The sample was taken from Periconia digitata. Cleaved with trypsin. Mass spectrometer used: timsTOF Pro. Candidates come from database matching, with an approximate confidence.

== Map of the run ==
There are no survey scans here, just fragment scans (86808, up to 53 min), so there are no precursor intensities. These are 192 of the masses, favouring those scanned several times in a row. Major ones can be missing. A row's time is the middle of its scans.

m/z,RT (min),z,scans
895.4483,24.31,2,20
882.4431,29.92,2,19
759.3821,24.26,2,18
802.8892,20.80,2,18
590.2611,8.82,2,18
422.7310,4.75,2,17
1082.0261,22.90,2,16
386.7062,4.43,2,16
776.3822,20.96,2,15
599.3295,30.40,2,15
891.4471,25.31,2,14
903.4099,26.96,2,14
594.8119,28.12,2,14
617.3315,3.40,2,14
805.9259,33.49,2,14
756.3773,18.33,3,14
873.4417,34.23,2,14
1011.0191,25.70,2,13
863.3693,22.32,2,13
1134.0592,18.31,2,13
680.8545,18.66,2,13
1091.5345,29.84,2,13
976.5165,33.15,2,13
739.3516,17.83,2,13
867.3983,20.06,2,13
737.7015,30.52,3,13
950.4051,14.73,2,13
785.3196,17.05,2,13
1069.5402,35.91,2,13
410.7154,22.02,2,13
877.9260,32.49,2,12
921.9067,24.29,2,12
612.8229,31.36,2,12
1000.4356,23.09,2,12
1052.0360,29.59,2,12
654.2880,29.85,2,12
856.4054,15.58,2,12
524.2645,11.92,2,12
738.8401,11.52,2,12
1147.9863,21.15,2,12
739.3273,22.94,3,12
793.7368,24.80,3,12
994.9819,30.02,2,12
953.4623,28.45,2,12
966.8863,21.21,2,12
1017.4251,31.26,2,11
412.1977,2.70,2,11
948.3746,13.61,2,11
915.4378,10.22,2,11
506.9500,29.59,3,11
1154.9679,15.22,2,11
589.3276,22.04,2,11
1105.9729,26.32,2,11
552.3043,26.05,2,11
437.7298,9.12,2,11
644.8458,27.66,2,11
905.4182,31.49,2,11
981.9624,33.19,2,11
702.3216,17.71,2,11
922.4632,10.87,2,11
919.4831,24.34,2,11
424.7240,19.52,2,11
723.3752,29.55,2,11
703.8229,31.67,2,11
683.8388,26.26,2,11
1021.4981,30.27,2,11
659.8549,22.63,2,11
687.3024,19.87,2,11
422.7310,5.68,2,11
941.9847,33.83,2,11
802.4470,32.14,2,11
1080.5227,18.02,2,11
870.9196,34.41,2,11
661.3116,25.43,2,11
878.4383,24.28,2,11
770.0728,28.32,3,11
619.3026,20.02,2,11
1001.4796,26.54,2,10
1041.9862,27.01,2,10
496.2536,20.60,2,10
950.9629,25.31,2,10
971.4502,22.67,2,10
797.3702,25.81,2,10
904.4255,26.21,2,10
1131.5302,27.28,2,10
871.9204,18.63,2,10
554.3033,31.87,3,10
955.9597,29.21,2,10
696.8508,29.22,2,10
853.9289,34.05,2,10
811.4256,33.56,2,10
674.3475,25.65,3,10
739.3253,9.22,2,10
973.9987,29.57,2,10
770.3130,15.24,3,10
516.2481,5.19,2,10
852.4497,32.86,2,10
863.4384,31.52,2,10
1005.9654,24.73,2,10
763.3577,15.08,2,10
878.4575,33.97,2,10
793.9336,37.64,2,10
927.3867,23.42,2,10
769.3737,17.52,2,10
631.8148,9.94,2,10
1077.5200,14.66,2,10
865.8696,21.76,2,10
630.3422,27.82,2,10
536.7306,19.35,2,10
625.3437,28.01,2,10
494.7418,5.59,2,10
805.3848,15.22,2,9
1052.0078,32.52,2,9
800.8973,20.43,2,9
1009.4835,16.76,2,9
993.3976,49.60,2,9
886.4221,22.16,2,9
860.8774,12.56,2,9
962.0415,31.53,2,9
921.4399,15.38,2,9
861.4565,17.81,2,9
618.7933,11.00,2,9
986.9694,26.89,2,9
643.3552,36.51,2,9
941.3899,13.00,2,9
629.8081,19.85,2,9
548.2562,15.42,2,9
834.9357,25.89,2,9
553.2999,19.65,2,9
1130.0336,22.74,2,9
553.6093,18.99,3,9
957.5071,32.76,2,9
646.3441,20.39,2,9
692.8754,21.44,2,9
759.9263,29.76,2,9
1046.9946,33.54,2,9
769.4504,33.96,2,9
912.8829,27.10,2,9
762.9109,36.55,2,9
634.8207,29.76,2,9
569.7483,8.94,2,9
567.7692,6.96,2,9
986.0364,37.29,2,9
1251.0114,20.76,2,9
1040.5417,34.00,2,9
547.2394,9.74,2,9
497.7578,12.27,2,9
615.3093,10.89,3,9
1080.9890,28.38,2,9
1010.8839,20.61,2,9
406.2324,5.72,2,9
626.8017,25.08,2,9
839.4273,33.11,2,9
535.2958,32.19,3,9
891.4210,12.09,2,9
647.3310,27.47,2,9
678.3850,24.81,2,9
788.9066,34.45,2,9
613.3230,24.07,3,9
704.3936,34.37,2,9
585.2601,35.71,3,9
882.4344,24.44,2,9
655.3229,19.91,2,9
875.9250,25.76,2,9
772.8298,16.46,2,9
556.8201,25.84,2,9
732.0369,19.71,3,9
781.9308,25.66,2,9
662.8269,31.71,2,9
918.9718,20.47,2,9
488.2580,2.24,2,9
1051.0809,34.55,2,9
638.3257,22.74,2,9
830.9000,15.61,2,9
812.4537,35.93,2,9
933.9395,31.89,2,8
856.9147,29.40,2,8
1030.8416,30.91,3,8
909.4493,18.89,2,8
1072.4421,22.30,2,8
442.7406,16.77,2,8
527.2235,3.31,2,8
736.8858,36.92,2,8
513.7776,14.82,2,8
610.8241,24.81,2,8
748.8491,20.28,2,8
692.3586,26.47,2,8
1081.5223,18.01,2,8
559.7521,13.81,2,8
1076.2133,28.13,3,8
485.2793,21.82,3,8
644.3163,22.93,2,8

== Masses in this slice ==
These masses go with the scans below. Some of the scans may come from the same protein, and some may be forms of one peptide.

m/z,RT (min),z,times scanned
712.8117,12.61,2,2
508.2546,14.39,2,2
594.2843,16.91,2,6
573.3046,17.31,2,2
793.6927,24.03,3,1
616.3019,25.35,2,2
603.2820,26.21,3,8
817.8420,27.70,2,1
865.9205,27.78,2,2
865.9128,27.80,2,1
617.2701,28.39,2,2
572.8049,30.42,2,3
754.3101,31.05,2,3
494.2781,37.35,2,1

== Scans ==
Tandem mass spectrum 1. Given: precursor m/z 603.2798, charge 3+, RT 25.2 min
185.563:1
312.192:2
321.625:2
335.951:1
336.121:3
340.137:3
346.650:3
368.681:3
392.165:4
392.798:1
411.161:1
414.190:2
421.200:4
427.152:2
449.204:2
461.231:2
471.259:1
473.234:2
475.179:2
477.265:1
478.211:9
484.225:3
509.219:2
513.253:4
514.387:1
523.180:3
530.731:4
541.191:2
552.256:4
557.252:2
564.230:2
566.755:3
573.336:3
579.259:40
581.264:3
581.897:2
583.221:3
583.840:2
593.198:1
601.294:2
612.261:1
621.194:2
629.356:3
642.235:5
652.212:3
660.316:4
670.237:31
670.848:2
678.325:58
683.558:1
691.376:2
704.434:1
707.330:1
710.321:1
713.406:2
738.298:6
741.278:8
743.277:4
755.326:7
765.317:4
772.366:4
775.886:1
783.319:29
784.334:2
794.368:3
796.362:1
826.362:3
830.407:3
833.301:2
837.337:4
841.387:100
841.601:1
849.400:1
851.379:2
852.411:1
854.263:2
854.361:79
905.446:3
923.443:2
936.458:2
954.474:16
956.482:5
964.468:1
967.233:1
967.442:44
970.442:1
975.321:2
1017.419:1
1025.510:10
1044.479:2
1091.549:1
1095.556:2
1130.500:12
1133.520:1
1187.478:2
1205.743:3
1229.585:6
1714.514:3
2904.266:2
Interpreted peaks:
- y_4, 478.21
- y_5 +T, 579.26
- y_6 +V, 678.33
- y_7 +Y, 841.39
- y_7++, 421.20
- y_8 +L, 954.47
- y_9 +A, 1025.51
- y_9++, 513.25
- b_4, 427.15
- b_5 +N, 541.19
- b_6 +E, 670.24
- b_7 +L, 783.32
- b_7++, 392.17
- b_8 +A, 854.36
- b_9 +L, 967.44
- b_9++, 484.23
- b_10 +Y, 1130.50
- b_11 +V, 1229.59
- y_6-H2O, 660.32
- y_8-H2O, 936.46
- b_5-H2O, 523.18
- b_7-H2O, 765.32
- b_8-NH3, 837.34
- a_7, 755.33
- a_8, 826.36
- int(LYVT), 477.27
Assignment: SDHSNELALYVTDDTK
Chance of being right: 99%
Next best: nothing close

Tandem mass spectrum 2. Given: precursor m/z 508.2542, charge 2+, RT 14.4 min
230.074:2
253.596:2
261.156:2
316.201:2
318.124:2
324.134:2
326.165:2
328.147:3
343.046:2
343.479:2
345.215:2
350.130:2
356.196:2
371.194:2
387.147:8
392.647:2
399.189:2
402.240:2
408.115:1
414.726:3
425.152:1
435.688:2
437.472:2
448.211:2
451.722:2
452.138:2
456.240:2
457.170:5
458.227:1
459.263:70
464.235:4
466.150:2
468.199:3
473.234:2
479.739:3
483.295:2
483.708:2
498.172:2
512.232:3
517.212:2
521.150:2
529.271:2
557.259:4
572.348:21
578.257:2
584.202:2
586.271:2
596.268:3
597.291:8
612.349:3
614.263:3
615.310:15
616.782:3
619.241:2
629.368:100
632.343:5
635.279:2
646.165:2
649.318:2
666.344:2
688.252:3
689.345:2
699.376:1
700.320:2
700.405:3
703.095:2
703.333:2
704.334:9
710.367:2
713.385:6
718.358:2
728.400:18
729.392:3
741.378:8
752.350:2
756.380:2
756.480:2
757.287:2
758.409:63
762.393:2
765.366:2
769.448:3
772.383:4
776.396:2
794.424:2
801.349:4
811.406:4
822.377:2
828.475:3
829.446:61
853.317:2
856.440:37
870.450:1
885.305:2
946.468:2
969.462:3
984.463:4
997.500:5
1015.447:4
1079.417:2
Interpreted peaks:
- y_4, 402.24
- y_5 +G, 459.26
- y_6 +L, 572.35
- y_7 +G, 629.37
- y_8 +E, 758.41
- y_9 +A, 829.45
- b_4, 387.15
- b_6 +GL, 557.26
- y_7-NH3, 612.35
- y_8-NH3, 741.38
- y_8-NH3++, 371.19
- b_7-H2O, 596.27
Assignment: GEAEGLGGGLR
Chance of being right: 99%
Next best: nothing close

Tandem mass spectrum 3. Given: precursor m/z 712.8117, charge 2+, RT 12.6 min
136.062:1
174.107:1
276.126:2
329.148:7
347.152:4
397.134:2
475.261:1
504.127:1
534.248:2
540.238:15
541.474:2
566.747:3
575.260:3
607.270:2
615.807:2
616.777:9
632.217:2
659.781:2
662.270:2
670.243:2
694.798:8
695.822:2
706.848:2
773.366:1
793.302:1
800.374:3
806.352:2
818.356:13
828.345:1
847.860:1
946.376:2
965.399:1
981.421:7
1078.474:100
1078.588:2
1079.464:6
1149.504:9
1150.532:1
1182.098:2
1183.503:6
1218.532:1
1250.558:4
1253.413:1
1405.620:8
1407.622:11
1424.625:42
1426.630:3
Interpreted peaks:
- y_7, 818.36
- y_8 +Y, 981.42
- y_9 +P, 1078.47
- y_10 +A, 1149.50
- y_10++, 575.26
- y_11 +T, 1250.56
- b_4, 347.15
- b_6 +PY, 607.27
- y_10-NH3++, 566.75
- y_11-H2O++, 616.78
- b_4-H2O, 329.15
- prec, 1424.63
Assignment: SSTAPYDNDAVER
Chance of being right: 85%
Next best: nothing close

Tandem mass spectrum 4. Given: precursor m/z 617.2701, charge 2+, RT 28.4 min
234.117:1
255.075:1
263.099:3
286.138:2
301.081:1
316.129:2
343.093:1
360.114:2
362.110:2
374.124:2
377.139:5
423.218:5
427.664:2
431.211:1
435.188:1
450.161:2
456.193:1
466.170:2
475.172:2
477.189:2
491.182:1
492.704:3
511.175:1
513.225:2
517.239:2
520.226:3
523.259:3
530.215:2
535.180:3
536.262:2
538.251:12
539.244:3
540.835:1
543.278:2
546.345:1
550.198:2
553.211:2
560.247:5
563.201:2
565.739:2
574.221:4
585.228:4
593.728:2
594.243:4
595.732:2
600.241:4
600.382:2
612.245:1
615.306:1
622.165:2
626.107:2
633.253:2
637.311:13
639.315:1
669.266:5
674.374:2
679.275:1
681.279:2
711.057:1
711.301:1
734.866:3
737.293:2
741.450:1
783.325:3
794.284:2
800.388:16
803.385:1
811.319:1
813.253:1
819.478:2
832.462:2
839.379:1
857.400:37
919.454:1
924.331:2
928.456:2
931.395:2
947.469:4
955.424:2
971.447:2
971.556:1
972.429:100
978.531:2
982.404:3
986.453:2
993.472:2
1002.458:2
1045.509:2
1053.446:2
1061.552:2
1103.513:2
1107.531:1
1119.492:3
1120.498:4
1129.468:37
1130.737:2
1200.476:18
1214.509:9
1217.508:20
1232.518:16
Interpreted peaks:
- y_3 +FEK, 423.22
- y_4 +D, 538.25
- y_5 +V, 637.31
- y_6 +Y, 800.39
- y_7 +G, 857.40
- y_8 +D, 972.43
- y_9 +F, 1119.49
- y_9++, 560.25
- b_3 +NFD, 377.14
- b_7, 811.32
- y_4-H2O, 520.23
- y_7-H2O, 839.38
- b_3-NH3, 360.11
- b_6-NH3, 679.28
- b_7-NH3, 794.28
- a_7, 783.33
- int(FD), 263.10
- y_9 isotope, 1120.50
Assignment: NFDGYVDFEK
Chance of being right: 99%
Next best: nothing close

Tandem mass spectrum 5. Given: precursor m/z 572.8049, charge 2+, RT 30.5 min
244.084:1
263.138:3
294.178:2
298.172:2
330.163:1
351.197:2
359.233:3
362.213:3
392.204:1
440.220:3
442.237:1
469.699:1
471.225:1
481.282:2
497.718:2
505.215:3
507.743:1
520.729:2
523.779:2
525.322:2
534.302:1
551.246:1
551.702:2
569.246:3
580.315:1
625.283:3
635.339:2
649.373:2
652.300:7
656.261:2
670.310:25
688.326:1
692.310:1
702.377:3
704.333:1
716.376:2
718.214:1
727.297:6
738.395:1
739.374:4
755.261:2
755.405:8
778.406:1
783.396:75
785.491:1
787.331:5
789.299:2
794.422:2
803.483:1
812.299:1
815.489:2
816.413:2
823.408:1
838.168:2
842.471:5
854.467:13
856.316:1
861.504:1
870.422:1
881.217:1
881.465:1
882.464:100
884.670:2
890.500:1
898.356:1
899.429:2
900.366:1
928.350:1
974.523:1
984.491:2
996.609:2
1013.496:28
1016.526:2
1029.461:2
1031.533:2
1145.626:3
Interpreted peaks:
- y_2 +ML, 263.14
- y_3 +V, 362.21
- b_4, 440.22
- b_6 +ET, 670.31
- b_7 +I, 783.40
- b_7++, 392.20
- b_8 +V, 882.46
- b_9 +M, 1013.50
- b_5-H2O, 551.25
- b_6-H2O, 652.30
- a_7, 755.41
- a_8, 854.47
Assignment: RPADETIVML
Chance of being right: 95%
Next best: nothing close

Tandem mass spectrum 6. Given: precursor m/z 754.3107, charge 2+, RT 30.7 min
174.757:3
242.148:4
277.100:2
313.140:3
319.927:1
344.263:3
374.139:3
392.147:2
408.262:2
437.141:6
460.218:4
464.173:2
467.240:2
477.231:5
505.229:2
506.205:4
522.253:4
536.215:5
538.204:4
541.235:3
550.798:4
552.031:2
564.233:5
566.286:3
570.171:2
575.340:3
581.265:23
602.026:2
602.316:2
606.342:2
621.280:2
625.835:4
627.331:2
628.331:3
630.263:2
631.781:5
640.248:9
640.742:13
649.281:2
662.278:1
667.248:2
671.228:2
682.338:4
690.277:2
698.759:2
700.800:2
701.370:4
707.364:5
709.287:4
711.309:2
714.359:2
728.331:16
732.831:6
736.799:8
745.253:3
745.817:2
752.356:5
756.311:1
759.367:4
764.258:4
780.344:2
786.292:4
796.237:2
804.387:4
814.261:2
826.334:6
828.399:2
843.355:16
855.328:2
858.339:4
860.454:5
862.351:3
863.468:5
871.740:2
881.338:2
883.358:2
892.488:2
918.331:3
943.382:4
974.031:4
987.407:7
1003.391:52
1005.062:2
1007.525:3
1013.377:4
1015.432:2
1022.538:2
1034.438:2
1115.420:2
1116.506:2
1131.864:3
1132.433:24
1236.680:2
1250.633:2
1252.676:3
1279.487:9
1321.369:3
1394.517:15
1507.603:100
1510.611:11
Interpreted peaks:
- y_4, 581.27
- y_5 +F, 728.33
- y_6 +D, 843.36
- y_7 +C[Carbamidomethyl], 1003.39
- y_8 +E, 1132.43
- y_9 +F, 1279.49
- y_9++, 640.25
- y_10 +D, 1394.52
- b_4, 505.23
- y_4-NH3, 564.23
- y_5-NH3, 711.31
- y_6-NH3, 826.33
- y_8-NH3, 1115.42
- a_4, 477.23
- prec, 1507.60
Assignment: LDFEC[Carbamidomethyl]DFNYER
Chance of being right: 99%
Next best: nothing close

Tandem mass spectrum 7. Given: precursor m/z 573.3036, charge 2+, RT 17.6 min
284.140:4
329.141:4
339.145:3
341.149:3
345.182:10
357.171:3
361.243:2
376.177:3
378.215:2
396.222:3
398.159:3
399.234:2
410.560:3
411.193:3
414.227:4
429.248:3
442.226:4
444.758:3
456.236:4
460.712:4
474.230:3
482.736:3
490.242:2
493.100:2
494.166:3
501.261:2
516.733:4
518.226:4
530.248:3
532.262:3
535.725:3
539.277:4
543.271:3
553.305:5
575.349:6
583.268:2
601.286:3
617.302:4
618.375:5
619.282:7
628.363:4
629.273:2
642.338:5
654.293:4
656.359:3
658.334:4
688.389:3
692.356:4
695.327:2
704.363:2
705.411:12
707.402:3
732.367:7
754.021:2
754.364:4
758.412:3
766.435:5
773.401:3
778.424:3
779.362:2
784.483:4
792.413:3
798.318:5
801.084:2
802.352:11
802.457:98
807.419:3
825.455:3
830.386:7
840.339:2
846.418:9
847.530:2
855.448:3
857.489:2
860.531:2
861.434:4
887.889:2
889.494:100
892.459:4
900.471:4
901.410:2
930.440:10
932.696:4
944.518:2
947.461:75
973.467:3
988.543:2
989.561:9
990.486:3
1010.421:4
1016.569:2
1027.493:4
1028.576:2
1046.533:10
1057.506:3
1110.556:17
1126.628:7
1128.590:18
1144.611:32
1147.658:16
Interpreted peaks:
- y_4, 490.24
- y_5 +E, 619.28
- y_6 +I, 732.37
- y_7 +N, 846.42
- y_8 +T, 947.46
- y_8++, 474.23
- y_9 +V, 1046.53
- b_4, 414.23
- b_6 +IE, 656.36
- y_5-H2O, 601.29
- y_8-NH3, 930.44
- b_4-H2O, 396.22
- b_7-NH3, 754.36
Assignment: VVTNIEDVEK
Chance of being right: 99%
Next best: nothing close

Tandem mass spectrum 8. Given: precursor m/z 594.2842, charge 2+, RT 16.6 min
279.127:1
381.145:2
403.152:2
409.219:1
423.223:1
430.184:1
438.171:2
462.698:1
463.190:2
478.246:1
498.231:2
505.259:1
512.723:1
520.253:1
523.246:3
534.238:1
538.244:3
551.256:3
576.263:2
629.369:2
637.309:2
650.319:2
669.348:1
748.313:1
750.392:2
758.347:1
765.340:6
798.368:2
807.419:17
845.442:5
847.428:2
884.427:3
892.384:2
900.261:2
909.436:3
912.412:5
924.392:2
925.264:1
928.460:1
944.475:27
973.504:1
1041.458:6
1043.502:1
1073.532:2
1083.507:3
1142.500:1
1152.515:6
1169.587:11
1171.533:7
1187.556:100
Interpreted peaks:
- y_3 +FEK, 423.22
- y_4 +D, 538.24
- y_5 +V, 637.31
- y_6 +L, 750.39
- y_7 +G, 807.42
- y_8 +H, 944.48
- y_9 +E, 1073.53
- b_3 +NEH, 381.15
- b_4 +G, 438.17
- b_5 +L, 551.26
- b_6 +V, 650.32
- b_7 +D, 765.34
- b_8 +F, 912.41
- b_9 +E, 1041.46
- b_5-NH3, 534.24
- b_7-NH3, 748.31
- b_9-NH3++, 512.72
- prec, 1187.56
Assignment: NEHGLVDFEK
Chance of being right: 99%
Next best: nothing close

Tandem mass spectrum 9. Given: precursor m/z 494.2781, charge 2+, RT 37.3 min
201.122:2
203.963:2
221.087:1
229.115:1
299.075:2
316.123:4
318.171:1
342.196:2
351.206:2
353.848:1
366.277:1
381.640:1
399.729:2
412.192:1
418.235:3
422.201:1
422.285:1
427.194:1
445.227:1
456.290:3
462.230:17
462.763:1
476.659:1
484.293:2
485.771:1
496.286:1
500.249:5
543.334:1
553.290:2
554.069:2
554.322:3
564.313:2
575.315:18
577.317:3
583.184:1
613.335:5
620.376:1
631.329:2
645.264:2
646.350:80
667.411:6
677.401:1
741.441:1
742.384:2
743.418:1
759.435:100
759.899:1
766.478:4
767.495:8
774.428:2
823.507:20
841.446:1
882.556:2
Interpreted peaks:
- y_3 +WEK, 462.23
- y_4 +I, 575.32
- y_5 +A, 646.35
- y_6 +L, 759.44
- b_2 +DL, 229.12
- b_3 +L, 342.20
- b_7, 841.45
- a_2, 201.12
- int(AIWE), 500.25
Assignment: DLLAIWEK
Chance of being right: 99%
Next best: nothing close

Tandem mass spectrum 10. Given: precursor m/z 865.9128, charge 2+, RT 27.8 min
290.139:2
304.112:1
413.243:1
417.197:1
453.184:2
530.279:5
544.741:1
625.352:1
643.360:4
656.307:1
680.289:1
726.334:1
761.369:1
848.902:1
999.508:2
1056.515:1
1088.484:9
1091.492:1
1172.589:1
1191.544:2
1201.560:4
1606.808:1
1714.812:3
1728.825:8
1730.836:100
Interpreted peaks:
- y_2 +DR, 290.14
- y_6, 761.37
- y_9 +PDD, 1088.48
- y_9++, 544.74
- y_10 +L, 1201.56
- b_3 +SSE, 304.11
- b_4 +L, 417.20
- b_5 +L, 530.28
- b_6 +L, 643.36
- b_6-H2O, 625.35
- prec, 1730.84
Assignment: SSELLLPDDDKLDDR
Chance of being right: 90%
Next best: nothing close

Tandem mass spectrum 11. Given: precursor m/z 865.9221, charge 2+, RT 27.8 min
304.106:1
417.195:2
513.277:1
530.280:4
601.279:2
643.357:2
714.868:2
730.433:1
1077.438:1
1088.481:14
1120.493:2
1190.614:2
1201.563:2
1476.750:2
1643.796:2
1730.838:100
The same precursor as scan 10 and at about the same time. Shared peaks include that scan's b_3, b_4, b_5, b_6, y_9 and y_10.
Interpreted peaks:
- y_9, 1088.48
- y_10 +L, 1201.56
- y_10++, 601.28
- y_14, 1643.80
- b_3 +SSE, 304.11
- b_4 +L, 417.20
- b_5 +L, 530.28
- b_6 +L, 643.36
- prec, 1730.84
Assignment: SSELLLPDDDKLDDR
Chance of being right: 90%
Next best: nothing close

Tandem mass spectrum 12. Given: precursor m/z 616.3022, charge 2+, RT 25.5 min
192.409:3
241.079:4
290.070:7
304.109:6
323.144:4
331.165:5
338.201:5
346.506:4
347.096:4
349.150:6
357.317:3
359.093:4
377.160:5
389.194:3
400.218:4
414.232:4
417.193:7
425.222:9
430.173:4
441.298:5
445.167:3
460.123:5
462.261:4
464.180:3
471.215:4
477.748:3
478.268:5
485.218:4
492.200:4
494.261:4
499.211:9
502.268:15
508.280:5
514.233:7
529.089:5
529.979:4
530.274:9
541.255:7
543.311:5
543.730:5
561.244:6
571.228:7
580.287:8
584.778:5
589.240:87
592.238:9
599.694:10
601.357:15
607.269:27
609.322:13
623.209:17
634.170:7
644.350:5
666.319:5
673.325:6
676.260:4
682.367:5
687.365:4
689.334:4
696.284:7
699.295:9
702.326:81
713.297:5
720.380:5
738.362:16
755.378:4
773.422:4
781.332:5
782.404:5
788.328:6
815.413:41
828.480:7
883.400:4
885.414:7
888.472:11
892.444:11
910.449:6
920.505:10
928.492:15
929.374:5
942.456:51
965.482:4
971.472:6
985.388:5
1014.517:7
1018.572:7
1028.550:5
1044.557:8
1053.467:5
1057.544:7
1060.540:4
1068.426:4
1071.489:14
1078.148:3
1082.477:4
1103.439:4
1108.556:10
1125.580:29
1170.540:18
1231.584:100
Against scan 10, the neutral mass is about 499.22 Da lighter. The peaks in common include that scan's b_3, b_4 and b_5. Moved by the same mass: that scan's y_10 to 702.33 (y_6 here).
Interpreted peaks:
- y_3 +DDK, 377.16
- y_4 +D, 492.20
- y_5 +P, 589.24
- y_6 +L, 702.33
- y_7 +L, 815.41
- y_8 +L, 928.49
- y_9 +E, 1057.54
- b_3 +SSE, 304.11
- b_4 +L, 417.19
- b_5 +L, 530.27
- y_5-H2O, 571.23
Assignment: SSELLLPDDDK
Chance of being right: 99%
Next best: nothing close

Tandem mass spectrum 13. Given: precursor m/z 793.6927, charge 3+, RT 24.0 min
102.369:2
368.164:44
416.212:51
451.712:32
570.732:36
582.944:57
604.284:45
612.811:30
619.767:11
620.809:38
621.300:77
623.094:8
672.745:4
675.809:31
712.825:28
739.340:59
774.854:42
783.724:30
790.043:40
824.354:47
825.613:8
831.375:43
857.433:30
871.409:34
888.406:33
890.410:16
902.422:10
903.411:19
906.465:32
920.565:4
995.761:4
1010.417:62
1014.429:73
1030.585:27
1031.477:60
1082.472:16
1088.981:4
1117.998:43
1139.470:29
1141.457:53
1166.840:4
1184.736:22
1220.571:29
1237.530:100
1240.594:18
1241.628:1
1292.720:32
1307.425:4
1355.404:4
Interpreted peaks:
- y_8, 831.38
- y_9 +A, 902.42
- y_9++, 451.71
- y_12 +PLQ, 1240.59
- y_12++, 620.81
- y_16++, 871.41
- b_8, 824.35
- b_9 +W, 1010.42
- b_10 +E, 1139.47
- b_13++ +PLQ, 739.34
- b_14++ +A, 774.85
Assignment: ITHNDGADWEPLQAPQADSEGK
Chance of being right: 90%
Next best: nothing close

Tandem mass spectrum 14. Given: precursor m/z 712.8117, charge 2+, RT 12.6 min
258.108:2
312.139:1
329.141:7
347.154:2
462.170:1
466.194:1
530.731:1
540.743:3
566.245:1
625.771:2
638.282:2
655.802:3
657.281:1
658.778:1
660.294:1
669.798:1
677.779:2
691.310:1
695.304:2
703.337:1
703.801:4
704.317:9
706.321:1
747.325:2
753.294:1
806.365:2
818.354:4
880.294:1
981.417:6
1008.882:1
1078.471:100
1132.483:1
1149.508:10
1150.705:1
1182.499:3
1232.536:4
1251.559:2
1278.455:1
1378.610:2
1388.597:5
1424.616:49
The same precursor as scan 3 and at about the same time. Shared peaks include scan 3's b_4, y_7, y_8, y_9 and y_10.
Interpreted peaks:
- y_6, 703.34
- y_7 +D, 818.35
- y_8 +Y, 981.42
- y_9 +P, 1078.47
- y_10 +A, 1149.51
- b_4, 347.15
- y_9-H2O++, 530.73
- y_10-NH3, 1132.48
- y_10-H2O++, 566.25
- y_11-H2O, 1232.54
- y_12-H2O++, 660.29
- b_3-H2O, 258.11
- b_4-H2O, 329.14
- prec-H2O++, 703.80
- prec, 1424.62
Assignment: SSTAPYDNDAVER
Chance of being right: 90%
Next best: nothing close

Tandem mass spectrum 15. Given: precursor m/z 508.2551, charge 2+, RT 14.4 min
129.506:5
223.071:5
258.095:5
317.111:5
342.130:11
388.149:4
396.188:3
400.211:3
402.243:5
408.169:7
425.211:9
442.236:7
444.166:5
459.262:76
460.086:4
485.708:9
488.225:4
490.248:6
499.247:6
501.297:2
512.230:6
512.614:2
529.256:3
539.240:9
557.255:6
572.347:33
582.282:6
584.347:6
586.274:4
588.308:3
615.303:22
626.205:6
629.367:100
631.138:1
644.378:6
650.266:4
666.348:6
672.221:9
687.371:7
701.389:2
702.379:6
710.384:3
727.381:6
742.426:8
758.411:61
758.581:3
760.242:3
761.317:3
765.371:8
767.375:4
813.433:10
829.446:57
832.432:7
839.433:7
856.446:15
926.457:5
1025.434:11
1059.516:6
The same precursor as scan 2 and at about the same time. Recurring here: that scan's b_6, y_4, y_5, y_6, y_7, y_8 and y_9.
Interpreted peaks:
- y_4, 402.24
- y_5 +G, 459.26
- y_6 +L, 572.35
- y_7 +G, 629.37
- y_8 +E, 758.41
- y_9 +A, 829.45
- b_5, 444.17
- b_6 +L, 557.26
- y_5-NH3, 442.24
- b_6-H2O, 539.24
- a_6, 529.26
- prec-H2O++, 499.25
Assignment: GEAEGLGGGLR
Chance of being right: 99%
Next best: nothing close

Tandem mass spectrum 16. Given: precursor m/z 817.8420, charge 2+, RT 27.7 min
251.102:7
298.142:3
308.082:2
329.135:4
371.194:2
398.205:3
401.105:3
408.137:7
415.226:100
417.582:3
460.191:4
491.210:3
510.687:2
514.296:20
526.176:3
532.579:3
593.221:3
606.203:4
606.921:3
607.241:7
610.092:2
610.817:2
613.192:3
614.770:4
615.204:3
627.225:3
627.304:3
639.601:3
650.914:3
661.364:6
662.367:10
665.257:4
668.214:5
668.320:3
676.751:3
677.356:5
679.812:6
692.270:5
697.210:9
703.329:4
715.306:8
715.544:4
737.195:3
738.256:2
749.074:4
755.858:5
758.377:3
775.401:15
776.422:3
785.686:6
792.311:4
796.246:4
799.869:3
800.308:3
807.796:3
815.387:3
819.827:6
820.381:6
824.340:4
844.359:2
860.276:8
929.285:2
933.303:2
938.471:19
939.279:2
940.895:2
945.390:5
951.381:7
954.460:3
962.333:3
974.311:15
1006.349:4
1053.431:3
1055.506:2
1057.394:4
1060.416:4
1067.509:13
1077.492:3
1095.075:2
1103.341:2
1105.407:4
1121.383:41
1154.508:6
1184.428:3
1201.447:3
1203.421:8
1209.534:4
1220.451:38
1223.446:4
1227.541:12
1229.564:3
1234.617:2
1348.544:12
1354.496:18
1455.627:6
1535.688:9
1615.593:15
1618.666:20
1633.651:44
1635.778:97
Interpreted peaks:
- y_4, 415.23
- y_5 +V, 514.30
- y_6 +F, 661.36
- y_7 +N, 775.40
- y_8 +Y, 938.47
- y_9 +E, 1067.51
- y_10 +C[Carbamidomethyl], 1227.54
- b_3 +DYE, 408.14
- b_5 +C[Carbamidomethyl]E, 697.21
- b_6 +Y, 860.28
- b_7 +N, 974.31
- b_8 +F, 1121.38
- b_9 +V, 1220.45
- y_4-NH3, 398.21
- y_7-NH3, 758.38
- y_10-H2O, 1209.53
- b_9-NH3, 1203.42
- a_2, 251.10
Assignment: DYEC[Carbamidomethyl]EYNFVPNGK
Chance of being right: 99%
Next best: nothing close

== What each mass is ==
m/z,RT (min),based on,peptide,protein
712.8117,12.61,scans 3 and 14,SSTAPYDNDAVER,Protein YIP (A0A9W4UKC9)
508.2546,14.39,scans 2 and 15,GEAEGLGGGLR,Protein YIP (A0A9W4UKC9)
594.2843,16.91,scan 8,NEHGLVDFEK,Vacuolar protein sorting/targeting protein 10 (A0A9W4U694)
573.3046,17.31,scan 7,VVTNIEDVEK,Vacuolar protein sorting/targeting protein 10 (A0A9W4U694)
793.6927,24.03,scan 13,ITHNDGADWEPLQAPQADSEGK,Vacuolar protein sorting/targeting protein 10 (A0A9W4U694)
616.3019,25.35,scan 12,SSELLLPDDDK,Vacuolar protein sorting/targeting protein 10 (A0A9W4U694)
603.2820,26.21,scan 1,SDHSNELALYVTDDTK,Vacuolar protein sorting/targeting protein 10 (A0A9W4U694)
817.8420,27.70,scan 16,DYEC[Carbamidomethyl]EYNFVPNGK,Vacuolar protein sorting/targeting protein 10 (A0A9W4U694)
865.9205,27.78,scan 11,SSELLLPDDDKLDDR,Vacuolar protein sorting/targeting protein 10 (A0A9W4U694)
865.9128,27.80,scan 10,SSELLLPDDDKLDDR,Vacuolar protein sorting/targeting protein 10 (A0A9W4U694)
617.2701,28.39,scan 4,NFDGYVDFEK,Vacuolar protein sorting/targeting protein 10 (A0A9W4U694)
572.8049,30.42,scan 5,RPADETIVML,Vacuolar protein sorting/targeting protein 10 (A0A9W4U694)
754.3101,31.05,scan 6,LDFEC[Carbamidomethyl]DFNYER,Vacuolar protein sorting/targeting protein 10 (A0A9W4U694)
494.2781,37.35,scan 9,DLLAIWEK,Protein YIP (A0A9W4UKC9)

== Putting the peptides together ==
- Scans 1, 4, 5, 6, 7, 8, 10, 11, 12, 13 and 16: 10 peptides of Vacuolar protein sorting/targeting protein 10 (PDIGIT_LOCUS1963, A0A9W4U694). These scans cover residues 177-191, 249-264, 326-335, 595-607, 708-717, 990-999, 1011-1020, 1031-1052 and 1278-1288 of its 1489 residues.
- Scans 2, 3, 9, 14 and 15: 3 peptides of Protein YIP (PDIGIT_LOCUS10683, A0A9W4UKC9). These scans cover residues 8-20, 89-96 and 123-133 of its 293 residues.